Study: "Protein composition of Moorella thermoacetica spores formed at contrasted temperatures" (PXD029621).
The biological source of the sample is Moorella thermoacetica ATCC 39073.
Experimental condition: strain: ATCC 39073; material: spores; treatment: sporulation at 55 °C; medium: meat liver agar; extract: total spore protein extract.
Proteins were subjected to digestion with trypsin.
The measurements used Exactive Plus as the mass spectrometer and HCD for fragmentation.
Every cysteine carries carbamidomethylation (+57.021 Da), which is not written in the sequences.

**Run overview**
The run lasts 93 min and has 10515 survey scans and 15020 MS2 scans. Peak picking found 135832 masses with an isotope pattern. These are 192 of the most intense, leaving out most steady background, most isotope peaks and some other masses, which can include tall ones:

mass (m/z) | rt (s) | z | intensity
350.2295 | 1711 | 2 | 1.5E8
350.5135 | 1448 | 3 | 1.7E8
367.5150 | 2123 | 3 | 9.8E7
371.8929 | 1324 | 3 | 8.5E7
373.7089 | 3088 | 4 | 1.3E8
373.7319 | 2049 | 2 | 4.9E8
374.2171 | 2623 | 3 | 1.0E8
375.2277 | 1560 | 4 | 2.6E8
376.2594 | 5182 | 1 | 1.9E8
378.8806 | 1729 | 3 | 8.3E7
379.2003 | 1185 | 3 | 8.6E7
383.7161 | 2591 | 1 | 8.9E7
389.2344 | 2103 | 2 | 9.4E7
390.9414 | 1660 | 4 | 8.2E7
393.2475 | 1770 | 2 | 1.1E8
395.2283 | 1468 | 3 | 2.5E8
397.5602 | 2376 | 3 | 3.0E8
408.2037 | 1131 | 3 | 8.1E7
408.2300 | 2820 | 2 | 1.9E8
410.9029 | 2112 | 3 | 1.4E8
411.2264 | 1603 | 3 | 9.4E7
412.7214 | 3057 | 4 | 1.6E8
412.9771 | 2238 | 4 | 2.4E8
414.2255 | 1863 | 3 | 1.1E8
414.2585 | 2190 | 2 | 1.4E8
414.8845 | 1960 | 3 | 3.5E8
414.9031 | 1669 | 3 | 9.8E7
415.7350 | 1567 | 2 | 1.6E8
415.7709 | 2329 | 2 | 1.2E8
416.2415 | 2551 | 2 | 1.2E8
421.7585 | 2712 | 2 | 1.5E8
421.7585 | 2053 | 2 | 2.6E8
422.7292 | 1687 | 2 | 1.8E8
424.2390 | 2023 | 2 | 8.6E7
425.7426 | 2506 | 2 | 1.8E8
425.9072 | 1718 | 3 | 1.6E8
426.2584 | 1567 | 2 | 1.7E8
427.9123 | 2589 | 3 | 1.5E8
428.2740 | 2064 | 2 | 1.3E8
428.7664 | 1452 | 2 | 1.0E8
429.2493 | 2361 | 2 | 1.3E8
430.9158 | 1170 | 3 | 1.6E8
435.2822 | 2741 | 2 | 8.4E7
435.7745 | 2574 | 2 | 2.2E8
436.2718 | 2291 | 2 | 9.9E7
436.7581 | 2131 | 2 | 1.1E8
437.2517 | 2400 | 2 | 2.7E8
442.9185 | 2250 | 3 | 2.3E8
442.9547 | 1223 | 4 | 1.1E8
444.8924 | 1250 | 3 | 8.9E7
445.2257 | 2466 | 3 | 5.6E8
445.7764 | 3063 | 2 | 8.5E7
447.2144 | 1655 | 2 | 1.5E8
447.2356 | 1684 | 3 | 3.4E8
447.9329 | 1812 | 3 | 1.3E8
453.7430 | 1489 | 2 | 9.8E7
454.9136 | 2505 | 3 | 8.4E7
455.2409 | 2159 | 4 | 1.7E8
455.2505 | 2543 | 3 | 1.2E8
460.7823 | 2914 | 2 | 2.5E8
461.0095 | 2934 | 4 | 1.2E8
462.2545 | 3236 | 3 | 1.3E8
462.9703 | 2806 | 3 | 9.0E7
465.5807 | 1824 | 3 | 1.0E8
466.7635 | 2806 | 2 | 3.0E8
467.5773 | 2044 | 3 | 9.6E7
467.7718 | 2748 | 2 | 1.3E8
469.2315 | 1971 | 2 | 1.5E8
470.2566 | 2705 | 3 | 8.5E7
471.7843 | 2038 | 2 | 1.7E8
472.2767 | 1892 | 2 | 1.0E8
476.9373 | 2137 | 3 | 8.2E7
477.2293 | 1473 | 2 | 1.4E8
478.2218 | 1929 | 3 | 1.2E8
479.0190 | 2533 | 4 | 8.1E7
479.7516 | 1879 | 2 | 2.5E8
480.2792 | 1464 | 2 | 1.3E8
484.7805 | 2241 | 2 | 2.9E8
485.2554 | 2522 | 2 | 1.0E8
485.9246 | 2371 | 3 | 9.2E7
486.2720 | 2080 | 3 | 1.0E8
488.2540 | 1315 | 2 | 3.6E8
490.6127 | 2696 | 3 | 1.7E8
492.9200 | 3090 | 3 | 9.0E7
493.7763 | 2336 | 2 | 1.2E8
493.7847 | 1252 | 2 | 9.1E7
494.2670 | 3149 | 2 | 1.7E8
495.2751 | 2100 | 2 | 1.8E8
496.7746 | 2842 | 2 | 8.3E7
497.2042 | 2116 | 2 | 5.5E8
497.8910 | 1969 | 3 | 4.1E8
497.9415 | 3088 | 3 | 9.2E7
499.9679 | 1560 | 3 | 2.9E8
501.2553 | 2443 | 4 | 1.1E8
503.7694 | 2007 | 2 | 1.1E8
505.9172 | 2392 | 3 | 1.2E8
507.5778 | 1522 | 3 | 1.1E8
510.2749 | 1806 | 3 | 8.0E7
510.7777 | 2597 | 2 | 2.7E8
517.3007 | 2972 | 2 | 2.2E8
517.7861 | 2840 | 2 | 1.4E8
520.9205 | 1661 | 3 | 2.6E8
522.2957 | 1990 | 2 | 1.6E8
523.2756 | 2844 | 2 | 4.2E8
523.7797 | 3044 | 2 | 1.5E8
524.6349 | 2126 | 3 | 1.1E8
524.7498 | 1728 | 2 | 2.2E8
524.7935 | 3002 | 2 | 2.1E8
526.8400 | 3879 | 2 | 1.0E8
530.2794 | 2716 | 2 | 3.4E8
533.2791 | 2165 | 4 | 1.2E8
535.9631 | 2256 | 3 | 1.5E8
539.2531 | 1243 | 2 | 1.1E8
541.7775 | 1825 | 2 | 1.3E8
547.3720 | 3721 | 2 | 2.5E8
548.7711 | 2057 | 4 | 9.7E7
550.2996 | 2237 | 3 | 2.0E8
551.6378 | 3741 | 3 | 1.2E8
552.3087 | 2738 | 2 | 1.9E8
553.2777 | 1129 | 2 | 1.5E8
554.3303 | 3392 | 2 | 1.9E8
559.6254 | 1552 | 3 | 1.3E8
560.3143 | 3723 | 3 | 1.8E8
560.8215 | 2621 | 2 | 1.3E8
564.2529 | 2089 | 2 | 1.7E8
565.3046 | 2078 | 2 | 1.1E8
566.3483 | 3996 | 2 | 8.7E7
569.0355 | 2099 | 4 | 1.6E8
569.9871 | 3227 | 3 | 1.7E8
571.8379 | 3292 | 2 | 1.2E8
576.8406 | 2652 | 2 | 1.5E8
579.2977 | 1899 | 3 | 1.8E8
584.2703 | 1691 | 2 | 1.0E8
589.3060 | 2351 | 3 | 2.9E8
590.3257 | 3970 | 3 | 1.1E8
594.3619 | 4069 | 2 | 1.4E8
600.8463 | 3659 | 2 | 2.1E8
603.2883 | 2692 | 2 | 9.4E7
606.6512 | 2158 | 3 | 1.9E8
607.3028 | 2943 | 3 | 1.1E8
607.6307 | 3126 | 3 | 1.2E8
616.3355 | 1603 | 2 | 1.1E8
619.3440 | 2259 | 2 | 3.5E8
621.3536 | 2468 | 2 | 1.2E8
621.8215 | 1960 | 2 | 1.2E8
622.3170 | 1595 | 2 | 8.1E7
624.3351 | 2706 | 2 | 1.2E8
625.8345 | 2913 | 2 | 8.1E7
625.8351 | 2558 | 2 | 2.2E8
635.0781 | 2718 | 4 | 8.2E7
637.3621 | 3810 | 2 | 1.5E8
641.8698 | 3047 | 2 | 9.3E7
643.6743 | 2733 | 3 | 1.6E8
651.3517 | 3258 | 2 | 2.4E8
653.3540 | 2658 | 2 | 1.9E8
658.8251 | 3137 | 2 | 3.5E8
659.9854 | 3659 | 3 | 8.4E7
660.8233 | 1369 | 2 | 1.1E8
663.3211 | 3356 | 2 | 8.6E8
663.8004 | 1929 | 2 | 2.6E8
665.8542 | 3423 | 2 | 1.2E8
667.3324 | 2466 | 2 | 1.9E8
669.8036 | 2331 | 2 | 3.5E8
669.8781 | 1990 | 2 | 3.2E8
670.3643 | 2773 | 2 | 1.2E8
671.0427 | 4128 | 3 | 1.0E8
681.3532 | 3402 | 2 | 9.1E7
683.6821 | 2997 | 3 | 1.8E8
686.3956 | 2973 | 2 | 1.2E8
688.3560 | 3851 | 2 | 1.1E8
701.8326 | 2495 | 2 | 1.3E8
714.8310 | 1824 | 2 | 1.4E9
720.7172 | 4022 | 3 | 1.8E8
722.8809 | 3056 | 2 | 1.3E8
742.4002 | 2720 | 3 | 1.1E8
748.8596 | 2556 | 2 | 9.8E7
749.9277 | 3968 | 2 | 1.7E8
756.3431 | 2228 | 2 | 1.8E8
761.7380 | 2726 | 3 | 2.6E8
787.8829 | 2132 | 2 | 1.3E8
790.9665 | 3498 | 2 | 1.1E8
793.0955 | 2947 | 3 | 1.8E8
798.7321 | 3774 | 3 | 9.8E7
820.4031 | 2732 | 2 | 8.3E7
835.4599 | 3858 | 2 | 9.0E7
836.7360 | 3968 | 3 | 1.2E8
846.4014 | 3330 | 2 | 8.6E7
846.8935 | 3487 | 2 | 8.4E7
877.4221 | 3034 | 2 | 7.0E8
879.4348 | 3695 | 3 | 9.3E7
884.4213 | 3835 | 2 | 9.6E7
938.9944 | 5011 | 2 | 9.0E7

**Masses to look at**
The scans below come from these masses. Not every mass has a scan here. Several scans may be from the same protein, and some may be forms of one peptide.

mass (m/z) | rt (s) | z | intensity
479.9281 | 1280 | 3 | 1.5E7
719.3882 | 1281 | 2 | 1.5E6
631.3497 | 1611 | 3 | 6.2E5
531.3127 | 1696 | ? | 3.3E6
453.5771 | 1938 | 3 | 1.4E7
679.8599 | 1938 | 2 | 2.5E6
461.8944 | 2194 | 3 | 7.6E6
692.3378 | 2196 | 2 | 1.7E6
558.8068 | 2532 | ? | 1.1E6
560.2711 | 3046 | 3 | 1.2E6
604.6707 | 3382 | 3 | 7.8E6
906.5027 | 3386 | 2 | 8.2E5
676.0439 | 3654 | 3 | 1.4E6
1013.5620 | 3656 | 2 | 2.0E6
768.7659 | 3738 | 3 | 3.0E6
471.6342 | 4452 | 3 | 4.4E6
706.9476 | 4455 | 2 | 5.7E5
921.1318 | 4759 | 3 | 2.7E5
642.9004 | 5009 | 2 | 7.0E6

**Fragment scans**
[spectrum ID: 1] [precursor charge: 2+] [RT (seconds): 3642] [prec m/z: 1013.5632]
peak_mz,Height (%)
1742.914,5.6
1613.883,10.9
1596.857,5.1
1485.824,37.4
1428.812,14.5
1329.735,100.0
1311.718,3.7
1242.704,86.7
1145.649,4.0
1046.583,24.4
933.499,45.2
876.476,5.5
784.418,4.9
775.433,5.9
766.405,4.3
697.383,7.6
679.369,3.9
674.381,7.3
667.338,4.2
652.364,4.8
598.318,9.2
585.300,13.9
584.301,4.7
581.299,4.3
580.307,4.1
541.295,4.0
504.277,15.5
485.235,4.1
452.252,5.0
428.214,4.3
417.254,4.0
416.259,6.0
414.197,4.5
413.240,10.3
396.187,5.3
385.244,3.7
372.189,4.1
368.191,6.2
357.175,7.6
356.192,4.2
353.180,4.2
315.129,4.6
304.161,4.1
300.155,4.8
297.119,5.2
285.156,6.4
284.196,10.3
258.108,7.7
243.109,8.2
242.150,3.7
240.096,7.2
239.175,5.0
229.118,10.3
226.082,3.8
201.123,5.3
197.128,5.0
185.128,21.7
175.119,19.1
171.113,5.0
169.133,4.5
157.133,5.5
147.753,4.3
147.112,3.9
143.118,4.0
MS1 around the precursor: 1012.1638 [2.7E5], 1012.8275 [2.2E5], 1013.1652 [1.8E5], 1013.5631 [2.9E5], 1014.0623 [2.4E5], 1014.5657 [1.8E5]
Interpreted peaks:
ion	m/z
y13	1329.735
y12	1242.704
y9	933.499
y15	1485.824
y10	1046.583
b2	185.128
y1	175.119
y4	504.277
y14	1428.812
y16	1613.883
int VE	229.118
b3	284.196
b4	413.240
b6	598.318
int EQ	258.108
b7	697.383
int VEQ	357.175
y6	674.381
int EQ-H2O	240.096
int QGV	285.156
y7	775.433
y17	1742.914
y8	876.476
a2	157.133
int IS	201.123
int EQG-H2O	297.119
y16-NH3	1596.857
int PV	197.128
int AV	171.113
b8	784.418
int AVE	300.155
int EQG	315.129
int VEQG	414.197
int PV-CO	169.133
b8-H2O	766.405
int AVEQ	428.214
int QGVS	372.189
y2	304.161
b6-H2O	580.307
b5	541.295
int AV-CO	143.118
y11	1145.649
b7-H2O	679.369
y13-H2O	1311.718
a4	385.244
Possible identities:
* LAVEQGVSPVIGTTGISLER: 99%
Protein: 4-hydroxy-tetrahydrodipicolinate reductase (dapB, Q2RJL2)

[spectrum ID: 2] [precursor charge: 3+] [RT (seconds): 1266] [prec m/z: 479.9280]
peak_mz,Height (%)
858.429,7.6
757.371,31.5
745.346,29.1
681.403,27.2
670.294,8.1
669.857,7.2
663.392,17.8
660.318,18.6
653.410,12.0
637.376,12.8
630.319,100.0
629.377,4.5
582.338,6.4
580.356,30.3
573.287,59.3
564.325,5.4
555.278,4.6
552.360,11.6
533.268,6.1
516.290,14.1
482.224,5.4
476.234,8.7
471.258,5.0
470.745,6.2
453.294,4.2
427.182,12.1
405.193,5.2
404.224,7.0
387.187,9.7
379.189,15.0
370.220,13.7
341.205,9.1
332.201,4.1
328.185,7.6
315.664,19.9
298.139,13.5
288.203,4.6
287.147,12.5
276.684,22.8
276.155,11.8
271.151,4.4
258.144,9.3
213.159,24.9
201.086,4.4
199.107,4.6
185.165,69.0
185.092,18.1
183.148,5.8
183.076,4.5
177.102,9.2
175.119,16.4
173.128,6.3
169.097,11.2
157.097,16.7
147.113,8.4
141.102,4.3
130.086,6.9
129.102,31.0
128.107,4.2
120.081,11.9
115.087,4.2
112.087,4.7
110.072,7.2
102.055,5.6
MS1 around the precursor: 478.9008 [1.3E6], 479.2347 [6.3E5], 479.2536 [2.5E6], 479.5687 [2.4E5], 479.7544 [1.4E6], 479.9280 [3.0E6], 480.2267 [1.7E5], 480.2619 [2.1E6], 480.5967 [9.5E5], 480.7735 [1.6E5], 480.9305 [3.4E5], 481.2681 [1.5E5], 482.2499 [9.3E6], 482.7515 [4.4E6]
Interpreted peaks:
ion	m/z
y5	573.287
y7	757.371
y1-H2O	129.102
b5	580.356
b6	681.403
y6	660.318
b6-H2O	663.392
y7^2	379.189
b3	370.220
int PAE	298.139
y5^2	287.147
int PAEE	427.182
a6	653.410
y2	276.155
a5	552.360
y3-H2O	387.187
y2-H2O	258.144
b3-NH3^2	177.102
b6^2	341.205
y4	476.234
y1	147.113
y12^2	669.857
y1-NH3	130.086
immonium E	102.055
int PSPAE	482.224
y3	405.193
immonium R-NH3	112.087
y5-H2O	555.278
b6-H2O^2	332.201
Possible identities:
* VNRPLTPSPAEEK: 99%
Protein: 4-hydroxy-tetrahydrodipicolinate reductase (dapB, Q2RJL2)
Probably mixed in: VLDPEQTR [z=2] - y1 175.119, b2 213.159, b3 328.185, y3 404.224, y4 533.268, y5 630.319, y6 745.346, y7 858.429

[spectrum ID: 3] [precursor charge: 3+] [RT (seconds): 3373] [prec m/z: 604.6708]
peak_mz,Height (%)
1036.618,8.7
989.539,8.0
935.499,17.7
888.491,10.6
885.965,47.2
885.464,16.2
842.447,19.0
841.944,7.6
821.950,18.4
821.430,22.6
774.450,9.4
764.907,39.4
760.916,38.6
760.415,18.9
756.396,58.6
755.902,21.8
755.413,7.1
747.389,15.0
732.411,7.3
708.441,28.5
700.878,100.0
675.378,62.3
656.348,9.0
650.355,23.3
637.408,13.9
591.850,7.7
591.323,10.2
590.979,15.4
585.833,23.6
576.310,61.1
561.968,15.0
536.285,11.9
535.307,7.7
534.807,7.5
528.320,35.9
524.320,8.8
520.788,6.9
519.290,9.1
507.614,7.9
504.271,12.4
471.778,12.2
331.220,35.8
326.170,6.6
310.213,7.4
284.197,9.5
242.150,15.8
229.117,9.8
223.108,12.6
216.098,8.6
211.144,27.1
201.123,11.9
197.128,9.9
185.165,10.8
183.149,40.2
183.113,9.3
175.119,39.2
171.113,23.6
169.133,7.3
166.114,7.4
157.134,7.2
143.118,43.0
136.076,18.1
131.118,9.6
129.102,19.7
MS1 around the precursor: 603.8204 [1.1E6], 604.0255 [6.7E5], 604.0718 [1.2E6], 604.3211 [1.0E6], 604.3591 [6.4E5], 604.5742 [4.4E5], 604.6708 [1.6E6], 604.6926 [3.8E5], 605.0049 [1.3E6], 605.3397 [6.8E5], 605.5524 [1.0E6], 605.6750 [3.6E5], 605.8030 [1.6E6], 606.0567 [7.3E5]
Interpreted peaks:
ion	m/z
y13^2	700.878
y14-NH3^2	756.396
a2	143.118
y14^2	764.907
y1	175.119
y10^2	528.320
y2	331.220
y11^2	585.833
b2	171.113
y12^2	650.355
y14-H2O^2	755.902
y9^2	471.778
b3	284.197
y6-NH3	656.348
y2^2	166.114
y7-NH3	755.413
Possible identities:
* GLLQTEDIAVVGAVDRR: 99%
Protein: 4-hydroxy-tetrahydrodipicolinate reductase (dapB, Q2RJL2)
Probably mixed in: KAGAPVLAITNVVGSSVAR [z=3] - y5 519.290, b6 524.320, y6 576.310, y7 675.378, b8 708.441, y8 774.450, y9 888.491, y10 989.539, b11 1036.618

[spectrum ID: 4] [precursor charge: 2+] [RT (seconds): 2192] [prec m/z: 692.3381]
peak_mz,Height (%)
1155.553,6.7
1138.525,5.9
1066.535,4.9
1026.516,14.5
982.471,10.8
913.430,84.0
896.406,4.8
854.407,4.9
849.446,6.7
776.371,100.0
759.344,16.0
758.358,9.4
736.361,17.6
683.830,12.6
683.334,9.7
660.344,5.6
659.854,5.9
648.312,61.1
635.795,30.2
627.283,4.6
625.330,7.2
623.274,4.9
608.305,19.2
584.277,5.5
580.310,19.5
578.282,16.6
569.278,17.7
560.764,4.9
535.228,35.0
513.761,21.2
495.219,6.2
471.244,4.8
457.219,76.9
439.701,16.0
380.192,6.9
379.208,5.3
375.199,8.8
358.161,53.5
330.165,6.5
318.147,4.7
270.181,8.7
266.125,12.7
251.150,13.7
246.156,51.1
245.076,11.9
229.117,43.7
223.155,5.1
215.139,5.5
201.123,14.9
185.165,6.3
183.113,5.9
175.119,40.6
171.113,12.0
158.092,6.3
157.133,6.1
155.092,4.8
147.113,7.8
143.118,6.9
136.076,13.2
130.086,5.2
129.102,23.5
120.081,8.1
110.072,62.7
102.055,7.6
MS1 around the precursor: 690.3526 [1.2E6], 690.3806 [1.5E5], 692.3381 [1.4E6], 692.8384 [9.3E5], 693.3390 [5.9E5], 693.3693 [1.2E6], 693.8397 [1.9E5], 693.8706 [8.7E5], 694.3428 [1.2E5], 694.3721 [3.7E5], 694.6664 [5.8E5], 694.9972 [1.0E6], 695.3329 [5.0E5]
Interpreted peaks:
ion	m/z
y6	776.371
y7	913.430
y7^2	457.219
immonium H	110.072
y5	648.312
b3	358.161
y2	246.156
b2	229.117
y1	175.119
y4	535.228
y10^2	635.795
y8^2	513.761
a5	580.310
b5	608.305
y9-H2O^2	569.278
b6	736.361
y9^2	578.282
y6-NH3	759.344
a2	201.123
y8	1026.516
int LH	251.150
int HQ	266.125
prec-NH3^2	683.830
int DE	245.076
prec-H2O^2	683.334
y6-H2O	758.358
y3	375.199
immonium E	102.055
int ELH	380.192
y9	1155.553
b7	849.446
a3	330.165
y1-NH3	158.092
int DELH	495.219
b9	1138.525
int LHQ	379.208
int LH-CO	223.155
y7-NH3	896.406
b4	471.244
y10-NH3^2	627.283
Possible identities:
* LDELHQLCEAR: 99%
Protein: 4-hydroxy-tetrahydrodipicolinate reductase (dapB, Q2RJL2)

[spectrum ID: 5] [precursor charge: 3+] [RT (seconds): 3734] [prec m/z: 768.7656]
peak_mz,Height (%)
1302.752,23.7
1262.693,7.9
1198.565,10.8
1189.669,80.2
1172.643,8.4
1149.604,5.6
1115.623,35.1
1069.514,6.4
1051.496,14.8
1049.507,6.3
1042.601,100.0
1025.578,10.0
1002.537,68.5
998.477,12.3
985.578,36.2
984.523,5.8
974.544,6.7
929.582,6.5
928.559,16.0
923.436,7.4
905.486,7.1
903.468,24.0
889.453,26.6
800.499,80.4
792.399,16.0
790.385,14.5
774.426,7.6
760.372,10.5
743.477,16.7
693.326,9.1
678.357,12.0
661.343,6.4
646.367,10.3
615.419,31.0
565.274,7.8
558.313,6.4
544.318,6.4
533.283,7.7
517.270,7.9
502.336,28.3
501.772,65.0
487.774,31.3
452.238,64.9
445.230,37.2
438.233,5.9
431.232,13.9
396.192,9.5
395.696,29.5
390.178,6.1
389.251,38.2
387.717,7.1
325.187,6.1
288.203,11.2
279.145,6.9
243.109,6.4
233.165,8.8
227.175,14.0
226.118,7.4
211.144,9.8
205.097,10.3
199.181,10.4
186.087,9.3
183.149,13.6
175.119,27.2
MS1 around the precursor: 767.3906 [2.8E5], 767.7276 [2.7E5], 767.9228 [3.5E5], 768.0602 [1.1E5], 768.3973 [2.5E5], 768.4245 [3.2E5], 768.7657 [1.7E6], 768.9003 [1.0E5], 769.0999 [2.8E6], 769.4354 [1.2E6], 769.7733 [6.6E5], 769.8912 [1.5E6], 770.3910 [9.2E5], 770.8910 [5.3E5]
Interpreted peaks:
ion	m/z
y10	1042.601
y7	800.499
y11	1189.669
b10	1002.537
b10^2	501.772
b9^2	452.238
y3	389.251
y9	985.578
b11	1115.623
y5	615.419
y4	502.336
y1	175.119
b9	903.468
y12	1302.752
y6	743.477
y8	928.559
int LL	227.175
a2	183.149
y2	288.203
int LL-CO	199.181
b7	646.367
int FG	205.097
y10-NH3	1025.578
b2	211.144
int GQ	186.087
y11-NH3	1172.643
b12	1262.693
int PGAVAH	533.283
b8	774.426
int PGA	226.118
b8^2	387.717
y18-H2O^2	974.544
int GGQ	243.109
b11^2	558.313
int FGGQ	390.178
int PGAV	325.187
b10-H2O	984.523
Possible identities:
* LPGAVAHQEVIFGGQGQLLTIR: 99%
Protein: 4-hydroxy-tetrahydrodipicolinate reductase (dapB, Q2RJL2)

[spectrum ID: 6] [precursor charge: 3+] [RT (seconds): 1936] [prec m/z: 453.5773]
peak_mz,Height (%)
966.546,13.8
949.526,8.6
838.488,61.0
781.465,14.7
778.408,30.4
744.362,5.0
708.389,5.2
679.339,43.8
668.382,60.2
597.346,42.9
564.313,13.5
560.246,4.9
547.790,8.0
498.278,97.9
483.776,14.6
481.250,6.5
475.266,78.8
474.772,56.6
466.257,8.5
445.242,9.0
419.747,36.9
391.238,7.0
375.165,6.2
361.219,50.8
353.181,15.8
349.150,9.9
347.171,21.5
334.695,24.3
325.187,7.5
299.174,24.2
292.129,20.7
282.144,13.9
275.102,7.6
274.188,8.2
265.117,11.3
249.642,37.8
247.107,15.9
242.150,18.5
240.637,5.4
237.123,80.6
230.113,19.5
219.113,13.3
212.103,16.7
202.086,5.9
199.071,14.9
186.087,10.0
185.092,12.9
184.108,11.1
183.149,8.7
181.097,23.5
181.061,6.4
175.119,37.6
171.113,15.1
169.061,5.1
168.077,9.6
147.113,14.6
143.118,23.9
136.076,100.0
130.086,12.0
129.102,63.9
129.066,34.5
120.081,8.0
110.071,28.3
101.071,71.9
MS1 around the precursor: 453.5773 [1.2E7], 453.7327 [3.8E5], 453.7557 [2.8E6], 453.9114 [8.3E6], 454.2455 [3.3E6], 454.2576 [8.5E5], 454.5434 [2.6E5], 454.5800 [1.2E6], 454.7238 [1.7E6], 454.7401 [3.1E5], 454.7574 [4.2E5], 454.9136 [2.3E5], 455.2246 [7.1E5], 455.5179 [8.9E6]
Interpreted peaks:
ion	m/z
immonium Y	136.076
y4	498.278
int TY-CO	237.123
y9-NH3^2	475.266
a2	101.071
y8	838.488
y6	668.382
y9-H2O^2	474.772
y3	361.219
y5	597.346
y4^2	249.642
y1	175.119
y8^2	419.747
b2	129.066
immonium H	110.071
y6^2	334.695
y5^2	299.174
int GL-CO	143.118
int YQ	292.129
b3	230.113
int GLA	242.150
b3-H2O	212.103
int TY-H2O	247.107
int GL	171.113
y7	781.465
y9^2	483.776
y9	966.546
int TY	265.117
int QG	186.087
int YQG	349.150
y9-NH3	949.526
y2	274.188
y7^2	391.238
y4-NH3	481.250
b4-H2O	375.165
y4-H2O^2	240.637
b8-H2O	744.362
b6-H2O	560.246
Possible identities:
* GATYQGLAVHSVR: 99%
Protein: 4-hydroxy-tetrahydrodipicolinate reductase (dapB, Q2RJL2)

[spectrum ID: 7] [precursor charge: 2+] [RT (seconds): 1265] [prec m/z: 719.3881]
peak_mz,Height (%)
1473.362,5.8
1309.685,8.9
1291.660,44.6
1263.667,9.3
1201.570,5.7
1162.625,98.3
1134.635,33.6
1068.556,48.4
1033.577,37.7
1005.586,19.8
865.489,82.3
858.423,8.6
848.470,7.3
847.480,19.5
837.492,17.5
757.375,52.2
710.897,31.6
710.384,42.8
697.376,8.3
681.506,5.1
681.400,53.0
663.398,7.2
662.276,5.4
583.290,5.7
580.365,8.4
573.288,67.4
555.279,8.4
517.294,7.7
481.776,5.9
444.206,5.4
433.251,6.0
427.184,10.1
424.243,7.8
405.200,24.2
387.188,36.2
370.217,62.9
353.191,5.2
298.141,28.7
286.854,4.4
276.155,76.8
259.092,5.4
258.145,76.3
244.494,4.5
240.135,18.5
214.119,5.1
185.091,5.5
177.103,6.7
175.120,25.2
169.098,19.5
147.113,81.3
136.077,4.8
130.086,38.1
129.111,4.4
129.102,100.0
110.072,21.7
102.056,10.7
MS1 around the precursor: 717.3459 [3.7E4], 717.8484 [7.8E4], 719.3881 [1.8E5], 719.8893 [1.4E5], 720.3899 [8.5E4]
Same neutral mass as scan 2, at another charge and at about the same time. Shared peaks include that scan's b3, b5, b6, y1, y2, y3, y5 and y7.
Interpreted peaks:
ion	m/z
y1-H2O	129.102
b11	1162.625
b8	865.489
y1	147.113
y2	276.155
y2-H2O	258.145
y5	573.288
b3	370.217
b6	681.400
y7	757.375
y10	1068.556
b12	1291.660
prec-H2O^2	710.384
y1-NH3	130.086
b10	1033.577
y3-H2O	387.188
a11	1134.635
int PAE	298.141
y3	405.200
a10	1005.586
b8-H2O	847.480
int PA	169.098
a8	837.492
immonium E	102.056
int PAEE	427.184
a12	1263.667
y8	858.423
b5	580.365
y5-H2O	555.279
b8-H2O^2	424.243
b10^2	517.294
b8-NH3	848.470
b6-H2O	663.398
b8^2	433.251
b9^2	481.776
int PS	185.091
int EE	259.092
b3-NH3	353.191
b2	214.119
Possible identities:
* VNRPLTPSPAEEK: 99%
Protein: 4-hydroxy-tetrahydrodipicolinate reductase (dapB, Q2RJL2)

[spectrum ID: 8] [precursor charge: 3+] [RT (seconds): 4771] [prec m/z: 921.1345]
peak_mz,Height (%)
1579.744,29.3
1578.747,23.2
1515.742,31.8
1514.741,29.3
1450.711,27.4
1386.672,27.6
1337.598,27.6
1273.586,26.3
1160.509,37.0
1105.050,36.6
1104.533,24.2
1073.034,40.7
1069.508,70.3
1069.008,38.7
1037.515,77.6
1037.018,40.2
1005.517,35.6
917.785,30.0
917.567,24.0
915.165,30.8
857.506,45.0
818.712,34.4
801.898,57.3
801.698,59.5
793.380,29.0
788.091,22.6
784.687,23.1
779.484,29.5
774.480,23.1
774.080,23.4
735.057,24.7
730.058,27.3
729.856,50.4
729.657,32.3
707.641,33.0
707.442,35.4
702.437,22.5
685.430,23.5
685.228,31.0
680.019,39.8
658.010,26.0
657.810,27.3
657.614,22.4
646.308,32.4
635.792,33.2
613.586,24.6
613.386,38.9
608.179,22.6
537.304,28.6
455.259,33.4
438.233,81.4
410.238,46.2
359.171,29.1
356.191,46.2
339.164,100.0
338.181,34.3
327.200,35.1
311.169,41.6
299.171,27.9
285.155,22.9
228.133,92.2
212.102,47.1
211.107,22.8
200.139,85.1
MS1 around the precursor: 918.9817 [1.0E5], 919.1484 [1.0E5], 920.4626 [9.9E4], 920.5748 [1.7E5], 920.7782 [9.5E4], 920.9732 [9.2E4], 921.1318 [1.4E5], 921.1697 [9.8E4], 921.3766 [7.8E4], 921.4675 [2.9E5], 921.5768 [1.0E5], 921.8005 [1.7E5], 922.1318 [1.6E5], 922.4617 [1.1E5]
Interpreted peaks:
ion	m/z
b4-NH3	339.164
b2	228.133
a2	200.139
b5-NH3	438.233
y19^2 M+1	1069.508
b4	356.191
y19^2	1069.008
y10-CH4SO	1160.509
int VGAV	327.200
b4-H2O	338.181
b5	455.259
y6	646.308
y14-CH4SO M+1	1515.742
y14 M+1	1579.744
y14-CH4SO	1514.741
int PNF	359.171
y7	793.380
b6-NH3	537.304
y11	1337.598
y12-CH4SO	1386.672
y11-CH4SO	1273.586
y20^2	1104.533
y14	1578.747
b3	285.155
b2-NH3	211.107
Possible identities:
* QVGAVVAPNFSLGAILM[+15.9949]M[+15.9949]HFAEEAAR: 90%
Protein: 4-hydroxy-tetrahydrodipicolinate reductase (dapB, Q2RJL2)

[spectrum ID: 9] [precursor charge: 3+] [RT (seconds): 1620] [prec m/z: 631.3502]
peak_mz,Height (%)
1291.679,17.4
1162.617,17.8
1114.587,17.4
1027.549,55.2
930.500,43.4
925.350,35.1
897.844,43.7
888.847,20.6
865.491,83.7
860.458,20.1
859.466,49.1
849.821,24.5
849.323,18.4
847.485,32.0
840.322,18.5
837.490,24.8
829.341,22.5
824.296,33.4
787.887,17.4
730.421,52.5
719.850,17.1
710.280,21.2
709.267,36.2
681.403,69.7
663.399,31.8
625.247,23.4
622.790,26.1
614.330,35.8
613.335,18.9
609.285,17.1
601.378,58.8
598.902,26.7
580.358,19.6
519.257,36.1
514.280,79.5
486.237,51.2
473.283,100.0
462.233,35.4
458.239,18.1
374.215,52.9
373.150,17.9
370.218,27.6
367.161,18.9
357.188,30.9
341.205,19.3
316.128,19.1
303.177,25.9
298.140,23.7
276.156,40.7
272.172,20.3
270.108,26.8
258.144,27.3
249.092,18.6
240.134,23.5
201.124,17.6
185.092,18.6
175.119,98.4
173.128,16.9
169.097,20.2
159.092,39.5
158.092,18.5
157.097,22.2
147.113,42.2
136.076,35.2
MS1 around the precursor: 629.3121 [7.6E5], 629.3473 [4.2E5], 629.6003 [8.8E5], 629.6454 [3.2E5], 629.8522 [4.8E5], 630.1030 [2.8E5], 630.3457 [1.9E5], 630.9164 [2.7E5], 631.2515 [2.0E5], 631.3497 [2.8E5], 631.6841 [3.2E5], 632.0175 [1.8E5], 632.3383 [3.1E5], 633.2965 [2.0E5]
Against scan 2, the neutral mass is about 454.27 Da heavier. The peaks in common include scan 2's b3, b5, b6 and b6^2. Moved by the same mass: that scan's y1 to 601.378 (y6 here), y2 to 730.421 (y7 here), y3 to 859.466 (y8 here), y4 to 930.500 (y9 here), y5 to 1027.549 (y10 here).
Interpreted peaks:
ion	m/z
y5	473.283
y1	175.119
b8	865.491
y10^2	514.280
b6	681.403
y6	601.378
y10	1027.549
y4	374.215
y7	730.421
y8	859.466
y9	930.500
b8-H2O	847.485
b6-H2O	663.399
y4-NH3	357.188
b3	370.218
int EK	258.144
y3	303.177
a8	837.490
int PAE	298.140
int EK-H2O	240.134
int PS-CO	157.097
int PA	169.097
b5	580.358
b6^2	341.205
int PS	185.092
y1-NH3	158.092
b11	1162.617
y11	1114.587
Possible identities:
* VNRPLTPSPAEEKVAGAR: 99%
Protein: 4-hydroxy-tetrahydrodipicolinate reductase (dapB, Q2RJL2)

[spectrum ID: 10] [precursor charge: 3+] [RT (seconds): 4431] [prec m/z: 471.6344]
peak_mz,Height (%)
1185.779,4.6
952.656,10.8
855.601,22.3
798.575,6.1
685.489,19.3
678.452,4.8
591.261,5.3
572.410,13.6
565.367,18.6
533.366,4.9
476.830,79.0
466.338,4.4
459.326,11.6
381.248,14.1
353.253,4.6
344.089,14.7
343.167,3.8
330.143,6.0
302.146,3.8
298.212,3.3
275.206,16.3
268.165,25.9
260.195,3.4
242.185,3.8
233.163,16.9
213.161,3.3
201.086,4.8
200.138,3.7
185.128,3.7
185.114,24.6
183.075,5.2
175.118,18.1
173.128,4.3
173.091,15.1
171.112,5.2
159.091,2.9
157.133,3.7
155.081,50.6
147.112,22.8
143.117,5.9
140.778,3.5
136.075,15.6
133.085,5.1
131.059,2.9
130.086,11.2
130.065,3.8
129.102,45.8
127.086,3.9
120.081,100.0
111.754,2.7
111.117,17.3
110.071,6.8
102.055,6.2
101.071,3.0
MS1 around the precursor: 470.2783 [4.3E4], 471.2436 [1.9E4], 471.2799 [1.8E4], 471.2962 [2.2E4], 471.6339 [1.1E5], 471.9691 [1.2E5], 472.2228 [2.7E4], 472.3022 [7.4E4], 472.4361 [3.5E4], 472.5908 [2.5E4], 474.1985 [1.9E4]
Interpreted peaks:
ion	m/z
immonium F	120.081
y9^2	476.830
int PG	155.081
y1-H2O	129.102
int LPG	268.165
y1	147.112
y8	855.601
y6	685.489
int PGLLLA	565.367
y2	275.206
a2	173.091
int LPGL	381.248
y5	572.410
y4	459.326
y1-NH3	130.086
y9	952.656
a1	102.055
y7	798.575
b3-H2O	330.143
int GL-CO	143.117
int GL	171.112
b2-H2O	183.075
y10^2	533.366
b2	201.086
int PG-CO	127.086
int IK	242.185
int LA	185.128
int LA-CO	157.133
int LLA	298.212
Possible identities:
* EAFLPGLLLAIKK: 99%
Protein: 4-hydroxy-tetrahydrodipicolinate reductase (dapB, Q2RJL2)

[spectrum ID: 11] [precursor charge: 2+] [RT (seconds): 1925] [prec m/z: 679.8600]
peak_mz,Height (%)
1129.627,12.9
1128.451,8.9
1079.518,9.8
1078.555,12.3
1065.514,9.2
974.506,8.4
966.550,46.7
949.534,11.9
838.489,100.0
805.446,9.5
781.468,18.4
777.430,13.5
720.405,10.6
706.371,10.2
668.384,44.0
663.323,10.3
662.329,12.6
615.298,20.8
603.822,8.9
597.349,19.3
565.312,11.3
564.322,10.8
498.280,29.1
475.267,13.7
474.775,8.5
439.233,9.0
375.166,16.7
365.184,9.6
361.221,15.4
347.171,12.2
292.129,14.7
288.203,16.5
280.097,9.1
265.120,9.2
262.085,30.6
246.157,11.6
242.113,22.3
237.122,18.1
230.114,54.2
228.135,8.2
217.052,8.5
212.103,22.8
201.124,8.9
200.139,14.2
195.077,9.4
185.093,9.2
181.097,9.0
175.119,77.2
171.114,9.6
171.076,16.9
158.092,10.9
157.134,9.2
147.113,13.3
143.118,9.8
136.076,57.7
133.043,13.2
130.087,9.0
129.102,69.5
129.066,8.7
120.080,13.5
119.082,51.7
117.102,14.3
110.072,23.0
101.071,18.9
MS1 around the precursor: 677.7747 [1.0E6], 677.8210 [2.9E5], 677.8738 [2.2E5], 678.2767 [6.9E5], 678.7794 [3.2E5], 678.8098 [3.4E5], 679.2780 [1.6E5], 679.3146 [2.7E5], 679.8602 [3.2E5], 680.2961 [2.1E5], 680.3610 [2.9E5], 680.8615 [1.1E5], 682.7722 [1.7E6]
Same neutral mass as scan 6, in a different charge state and at about the same time. The peaks in common include that scan's y1, y3, y4, y5, y6, y7, y8 and y9.
Interpreted peaks:
ion	m/z
y8	838.489
y1	175.119
immonium Y	136.076
b3	230.114
y9	966.550
y6	668.384
y4	498.280
immonium H	110.072
b3-H2O	212.103
y5	597.349
a2	101.071
y7	781.468
int TY-CO	237.122
b4-H2O	375.166
y3	361.221
int YQ	292.129
y9-NH3^2	475.267
y10	1129.627
y9-NH3	949.534
y10^2	565.312
y1-NH3	158.092
int GL-CO	143.118
int GL	171.114
int TY	265.120
b2	129.066
y9-H2O^2	474.775
Possible identities:
* GATYQGLAVHSVR: 99%
Protein: 4-hydroxy-tetrahydrodipicolinate reductase (dapB, Q2RJL2)

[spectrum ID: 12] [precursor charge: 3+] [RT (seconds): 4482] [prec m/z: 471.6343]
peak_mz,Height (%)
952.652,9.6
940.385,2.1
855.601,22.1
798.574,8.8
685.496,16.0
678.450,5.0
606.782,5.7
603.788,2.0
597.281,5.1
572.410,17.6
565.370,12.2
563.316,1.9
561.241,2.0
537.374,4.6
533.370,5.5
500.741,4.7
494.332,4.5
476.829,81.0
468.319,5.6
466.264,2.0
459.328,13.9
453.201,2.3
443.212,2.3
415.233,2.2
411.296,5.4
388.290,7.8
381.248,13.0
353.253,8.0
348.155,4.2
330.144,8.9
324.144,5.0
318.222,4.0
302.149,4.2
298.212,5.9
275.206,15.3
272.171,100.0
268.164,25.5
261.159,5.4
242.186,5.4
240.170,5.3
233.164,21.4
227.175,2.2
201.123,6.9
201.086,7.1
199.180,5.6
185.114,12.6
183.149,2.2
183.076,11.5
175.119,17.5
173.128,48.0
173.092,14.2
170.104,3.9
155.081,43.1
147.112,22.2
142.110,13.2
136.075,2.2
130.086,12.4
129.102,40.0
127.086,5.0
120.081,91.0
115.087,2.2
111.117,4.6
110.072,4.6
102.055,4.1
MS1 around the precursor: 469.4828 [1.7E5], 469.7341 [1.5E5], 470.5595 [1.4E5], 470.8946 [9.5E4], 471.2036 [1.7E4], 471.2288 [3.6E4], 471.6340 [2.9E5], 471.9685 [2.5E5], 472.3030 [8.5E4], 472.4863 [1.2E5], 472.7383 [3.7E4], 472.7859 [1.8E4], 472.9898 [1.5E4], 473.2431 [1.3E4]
Same precursor as scan 10. Shared peaks include that scan's y4, y5, y6, y7, y8, y9, y9^2 and y10^2.
Interpreted peaks:
ion	m/z
immonium F	120.081
y9^2	476.829
int PG	155.081
y1-H2O	129.102
int LPG	268.164
y1	147.112
y8	855.601
int FL-CO	233.164
y5	572.410
y6	685.496
y2	275.206
a2	173.092
y4	459.328
int LPGL	381.248
y1-NH3	130.086
int PGLLLA	565.370
b2-H2O	183.076
y9	952.652
b3-H2O	330.144
y7	798.574
y3	388.290
b2	201.086
int LLA	298.212
int LL-CO	199.180
y9-NH3^2	468.319
y10^2	533.370
int FL	261.159
int IK	242.186
int LLLA	411.296
int PG-CO	127.086
int PGLLL	494.332
b3	348.155
a1	102.055
int LL	227.175
int FLPG	415.233
Possible identities:
* EAFLPGLLLAIKK: 99%
Protein: 4-hydroxy-tetrahydrodipicolinate reductase (dapB, Q2RJL2)

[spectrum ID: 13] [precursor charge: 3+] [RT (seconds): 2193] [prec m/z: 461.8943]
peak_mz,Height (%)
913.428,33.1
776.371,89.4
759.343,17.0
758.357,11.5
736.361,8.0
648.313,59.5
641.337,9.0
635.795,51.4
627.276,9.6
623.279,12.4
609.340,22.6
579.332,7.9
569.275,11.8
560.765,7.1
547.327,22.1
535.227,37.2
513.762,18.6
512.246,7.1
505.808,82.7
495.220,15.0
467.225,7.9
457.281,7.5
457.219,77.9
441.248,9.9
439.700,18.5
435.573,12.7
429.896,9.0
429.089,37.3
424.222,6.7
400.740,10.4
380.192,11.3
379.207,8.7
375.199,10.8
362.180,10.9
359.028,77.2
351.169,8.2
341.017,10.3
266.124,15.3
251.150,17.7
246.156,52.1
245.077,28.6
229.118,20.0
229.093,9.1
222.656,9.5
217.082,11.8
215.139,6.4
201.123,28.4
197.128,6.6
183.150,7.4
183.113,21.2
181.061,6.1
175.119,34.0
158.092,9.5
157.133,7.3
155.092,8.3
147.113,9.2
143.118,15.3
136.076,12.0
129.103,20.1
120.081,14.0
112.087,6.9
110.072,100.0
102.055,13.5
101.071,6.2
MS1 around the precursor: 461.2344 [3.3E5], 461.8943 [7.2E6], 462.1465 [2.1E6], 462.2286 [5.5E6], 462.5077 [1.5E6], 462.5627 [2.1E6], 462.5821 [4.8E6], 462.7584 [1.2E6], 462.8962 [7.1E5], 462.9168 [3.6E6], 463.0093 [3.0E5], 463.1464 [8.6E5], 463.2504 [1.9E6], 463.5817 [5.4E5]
The same neutral mass as scan 4, at another charge and at about the same time. Recurring here: scan 4's y3, y4, y5, y6, y7, y7^2, y8^2 and y10^2.
Interpreted peaks:
ion	m/z
immonium H	110.072
y6	776.371
y7^2	457.219
y5	648.313
y2	246.156
y10^2	635.795
y4	535.227
y1	175.119
y7	913.428
int DE	245.077
a2	201.123
b2	229.118
y8^2	513.762
int LH	251.150
y6-NH3	759.343
int HQ	266.124
int DELH	495.220
immonium E	102.055
y9-H2O^2	569.275
int DE-CO	217.082
y6-H2O	758.357
int ELH	380.192
int ELH-H2O	362.180
y3	375.199
y1-NH3	158.092
int LHQ	379.207
b6	736.361
immonium R-NH3	112.087
immonium Q	101.071
Possible identities:
* LDELHQLCEAR: 99%
Protein: 4-hydroxy-tetrahydrodipicolinate reductase (dapB, Q2RJL2)

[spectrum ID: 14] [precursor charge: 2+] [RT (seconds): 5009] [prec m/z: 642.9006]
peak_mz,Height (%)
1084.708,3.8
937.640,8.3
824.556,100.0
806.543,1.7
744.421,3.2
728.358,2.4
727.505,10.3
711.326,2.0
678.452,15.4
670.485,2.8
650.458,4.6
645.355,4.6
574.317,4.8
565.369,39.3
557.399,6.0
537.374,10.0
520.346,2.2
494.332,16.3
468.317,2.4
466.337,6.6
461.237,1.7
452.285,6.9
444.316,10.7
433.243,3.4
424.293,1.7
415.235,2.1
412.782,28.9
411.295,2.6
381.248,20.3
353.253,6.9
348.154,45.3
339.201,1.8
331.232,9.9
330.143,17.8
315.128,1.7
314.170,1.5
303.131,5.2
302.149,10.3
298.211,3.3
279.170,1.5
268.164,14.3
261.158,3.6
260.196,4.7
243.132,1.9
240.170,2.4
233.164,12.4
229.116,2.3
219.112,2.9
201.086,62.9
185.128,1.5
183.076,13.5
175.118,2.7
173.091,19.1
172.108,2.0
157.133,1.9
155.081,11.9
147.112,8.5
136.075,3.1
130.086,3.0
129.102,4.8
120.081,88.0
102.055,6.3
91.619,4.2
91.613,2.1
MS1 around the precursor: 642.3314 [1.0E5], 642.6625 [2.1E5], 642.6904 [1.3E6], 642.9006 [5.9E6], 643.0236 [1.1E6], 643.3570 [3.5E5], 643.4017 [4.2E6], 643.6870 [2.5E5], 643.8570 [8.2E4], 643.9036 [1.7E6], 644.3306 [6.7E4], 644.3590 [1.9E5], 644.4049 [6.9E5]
Relative to scan 12, the neutral mass is about 128.09 Da lighter. Shared peaks include scan 12's b2, b3 and y1. Shifted by that mass: that scan's y3 to 260.196 (y2 here), y4 to 331.232 (y3 here), y5 to 444.316 (y4 here), y6 to 557.399 (y5 here), y7 to 670.485 (y6 here).
Interpreted peaks:
ion	m/z
y8	824.556
immonium F	120.081
b2	201.086
b3	348.154
int PGLLLA	565.369
y8^2	412.782
int LPGL	381.248
a2	173.091
b3-H2O	330.143
int PGLLL	494.332
int LPG	268.164
b2-H2O	183.076
int FL-CO	233.164
int PG	155.081
y4	444.316
y7	727.505
y3	331.232
y1	147.112
y9	937.640
a1	102.055
y5	557.399
y1-H2O	129.102
y2	260.196
y10	1084.708
int FL	261.158
a4	433.243
int LLA	298.211
y1-NH3	130.086
int AF	219.112
y6	670.485
int LLLA	411.295
int FLPG	415.235
int LA-CO	157.133
b4	461.237
int LA	185.128
Possible identities:
* EAFLPGLLLAIK: 99%
Protein: 4-hydroxy-tetrahydrodipicolinate reductase (dapB, Q2RJL2)
Probably mixed in: QAAITNEIVEIVAGADALK [z=3] - y6 574.317, y7 645.355, b7 728.358, y8 744.421

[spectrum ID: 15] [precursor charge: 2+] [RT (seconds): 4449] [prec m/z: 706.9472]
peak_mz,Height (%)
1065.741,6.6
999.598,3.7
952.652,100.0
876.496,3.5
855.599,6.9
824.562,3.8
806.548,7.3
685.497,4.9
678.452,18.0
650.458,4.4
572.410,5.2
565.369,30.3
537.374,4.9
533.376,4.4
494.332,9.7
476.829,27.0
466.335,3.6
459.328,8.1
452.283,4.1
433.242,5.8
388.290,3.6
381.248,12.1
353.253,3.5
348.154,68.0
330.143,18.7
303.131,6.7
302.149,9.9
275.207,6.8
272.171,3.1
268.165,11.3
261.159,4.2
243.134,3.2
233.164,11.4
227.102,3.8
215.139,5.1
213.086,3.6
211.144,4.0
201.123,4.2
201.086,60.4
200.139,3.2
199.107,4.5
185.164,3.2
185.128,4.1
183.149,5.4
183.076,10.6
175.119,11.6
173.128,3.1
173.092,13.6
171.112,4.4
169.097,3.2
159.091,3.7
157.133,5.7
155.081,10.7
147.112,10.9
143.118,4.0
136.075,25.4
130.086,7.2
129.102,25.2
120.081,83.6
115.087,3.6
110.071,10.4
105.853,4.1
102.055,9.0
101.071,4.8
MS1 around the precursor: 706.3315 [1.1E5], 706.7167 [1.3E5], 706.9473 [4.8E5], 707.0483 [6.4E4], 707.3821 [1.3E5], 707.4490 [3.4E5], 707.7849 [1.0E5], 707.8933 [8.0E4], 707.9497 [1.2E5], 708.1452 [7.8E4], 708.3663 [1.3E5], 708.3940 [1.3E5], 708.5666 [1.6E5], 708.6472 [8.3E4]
The same neutral mass as scan 12, in a different charge state. The peaks in common include scan 12's y3, y4, y5, y6, y8, y9, y9^2 and y10^2.
Interpreted peaks:
ion	m/z
y9	952.652
immonium F	120.081
b3	348.154
b2	201.086
int PGLLLA	565.369
y9^2	476.829
y1-H2O	129.102
b3-H2O	330.143
a2	173.092
int LPGL	381.248
int FL-CO	233.164
int LPG	268.165
y1	147.112
int PG	155.081
b2-H2O	183.076
int PGLLL	494.332
a1	102.055
y4	459.328
y1-NH3	130.086
y8	855.599
y2	275.207
y10	1065.741
int LA-CO	157.133
int LP-CO	183.149
y5	572.410
y6	685.497
int GL	171.112
y10^2	533.376
int FL	261.159
int LA	185.128
int GL-CO	143.118
int LP	211.144
y3	388.290
Possible identities:
* EAFLPGLLLAIKK: 99%
Protein: 4-hydroxy-tetrahydrodipicolinate reductase (dapB, Q2RJL2)

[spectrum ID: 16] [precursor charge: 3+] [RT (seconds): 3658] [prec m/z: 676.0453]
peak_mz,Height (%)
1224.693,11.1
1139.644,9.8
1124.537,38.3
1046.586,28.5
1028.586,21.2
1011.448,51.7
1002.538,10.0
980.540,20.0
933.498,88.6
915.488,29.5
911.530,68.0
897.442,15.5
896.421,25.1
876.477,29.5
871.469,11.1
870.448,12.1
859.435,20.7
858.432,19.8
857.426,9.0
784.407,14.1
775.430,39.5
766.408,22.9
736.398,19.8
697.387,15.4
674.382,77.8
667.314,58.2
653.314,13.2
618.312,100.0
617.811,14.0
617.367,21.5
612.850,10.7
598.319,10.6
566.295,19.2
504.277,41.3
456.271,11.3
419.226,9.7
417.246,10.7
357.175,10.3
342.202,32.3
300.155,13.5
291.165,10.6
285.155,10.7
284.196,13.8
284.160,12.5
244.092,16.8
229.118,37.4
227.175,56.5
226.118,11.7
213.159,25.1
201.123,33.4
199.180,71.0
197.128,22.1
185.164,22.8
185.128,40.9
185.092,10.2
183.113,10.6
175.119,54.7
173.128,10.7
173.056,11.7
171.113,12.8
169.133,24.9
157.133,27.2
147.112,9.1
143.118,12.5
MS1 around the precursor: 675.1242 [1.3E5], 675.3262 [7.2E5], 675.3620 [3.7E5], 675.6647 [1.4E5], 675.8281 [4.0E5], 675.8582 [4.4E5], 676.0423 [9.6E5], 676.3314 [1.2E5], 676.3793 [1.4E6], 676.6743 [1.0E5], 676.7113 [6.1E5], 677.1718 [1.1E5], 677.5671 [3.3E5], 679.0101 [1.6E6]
Same neutral mass as scan 1, at another charge and at about the same time. The peaks in common include scan 1's b7, y1, y4, y6, y7, y8, y9 and y10.
Interpreted peaks:
ion	m/z
y9	933.498
y6	674.382
y1	175.119
y4	504.277
b2	185.128
y7	775.430
y8	876.477
y9-H2O	915.488
y10	1046.586
a2	157.133
b8-H2O	766.408
y5	617.367
b10	980.540
b7	697.387
b3	284.196
int AVE	300.155
int VSP	284.160
y12-H2O	1224.693
y3	417.246
y12-H2O^2	612.850
int QGV	285.155
b6	598.319
int VEQ	357.175
Possible identities:
* LAVEQGVSPVIGTTGISLER: 99%
Protein: 4-hydroxy-tetrahydrodipicolinate reductase (dapB, Q2RJL2)
Probably mixed in: LLIDCGLFQGSK [z=2] - y1 147.112, b2 227.175, y3 291.165, y4 419.226, y5 566.295, y7 736.398, y10 1124.537

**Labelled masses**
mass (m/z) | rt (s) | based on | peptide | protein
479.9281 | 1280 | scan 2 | VNRPLTPSPAEEK | dapB
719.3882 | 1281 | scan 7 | VNRPLTPSPAEEK | dapB
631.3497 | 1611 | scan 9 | VNRPLTPSPAEEKVAGAR | dapB
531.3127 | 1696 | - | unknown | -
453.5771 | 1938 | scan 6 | GATYQGLAVHSVR | dapB
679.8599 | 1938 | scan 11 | GATYQGLAVHSVR | dapB
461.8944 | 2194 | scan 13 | LDELHQLCEAR | dapB
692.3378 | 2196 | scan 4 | LDELHQLCEAR | dapB
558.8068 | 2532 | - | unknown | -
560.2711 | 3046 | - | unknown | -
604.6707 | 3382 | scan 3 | GLLQTEDIAVVGAVDRR | dapB
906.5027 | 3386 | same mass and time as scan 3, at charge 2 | GLLQTEDIAVVGAVDRR | dapB
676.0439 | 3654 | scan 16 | LAVEQGVSPVIGTTGISLER | dapB
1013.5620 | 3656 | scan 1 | LAVEQGVSPVIGTTGISLER | dapB
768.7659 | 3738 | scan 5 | LPGAVAHQEVIFGGQGQLLTIR | dapB
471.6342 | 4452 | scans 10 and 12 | EAFLPGLLLAIKK | dapB
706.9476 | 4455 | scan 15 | EAFLPGLLLAIKK | dapB
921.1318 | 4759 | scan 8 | QVGAVVAPNFSLGAILM[+15.9949]M[+15.9949]HFAEEAAR | dapB
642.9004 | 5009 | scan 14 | EAFLPGLLLAIK | dapB

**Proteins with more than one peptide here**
- Scans 1, 2, 3, 4, 5, 6, 7, 8, 9, 10, 11, 12, 13, 14, 15 and 16: 10 peptides of 4-hydroxy-tetrahydrodipicolinate reductase (dapB, Q2RJL2). These scans cover residues 23-39, 89-145, 179-231 and 238-250 of its 267 residues.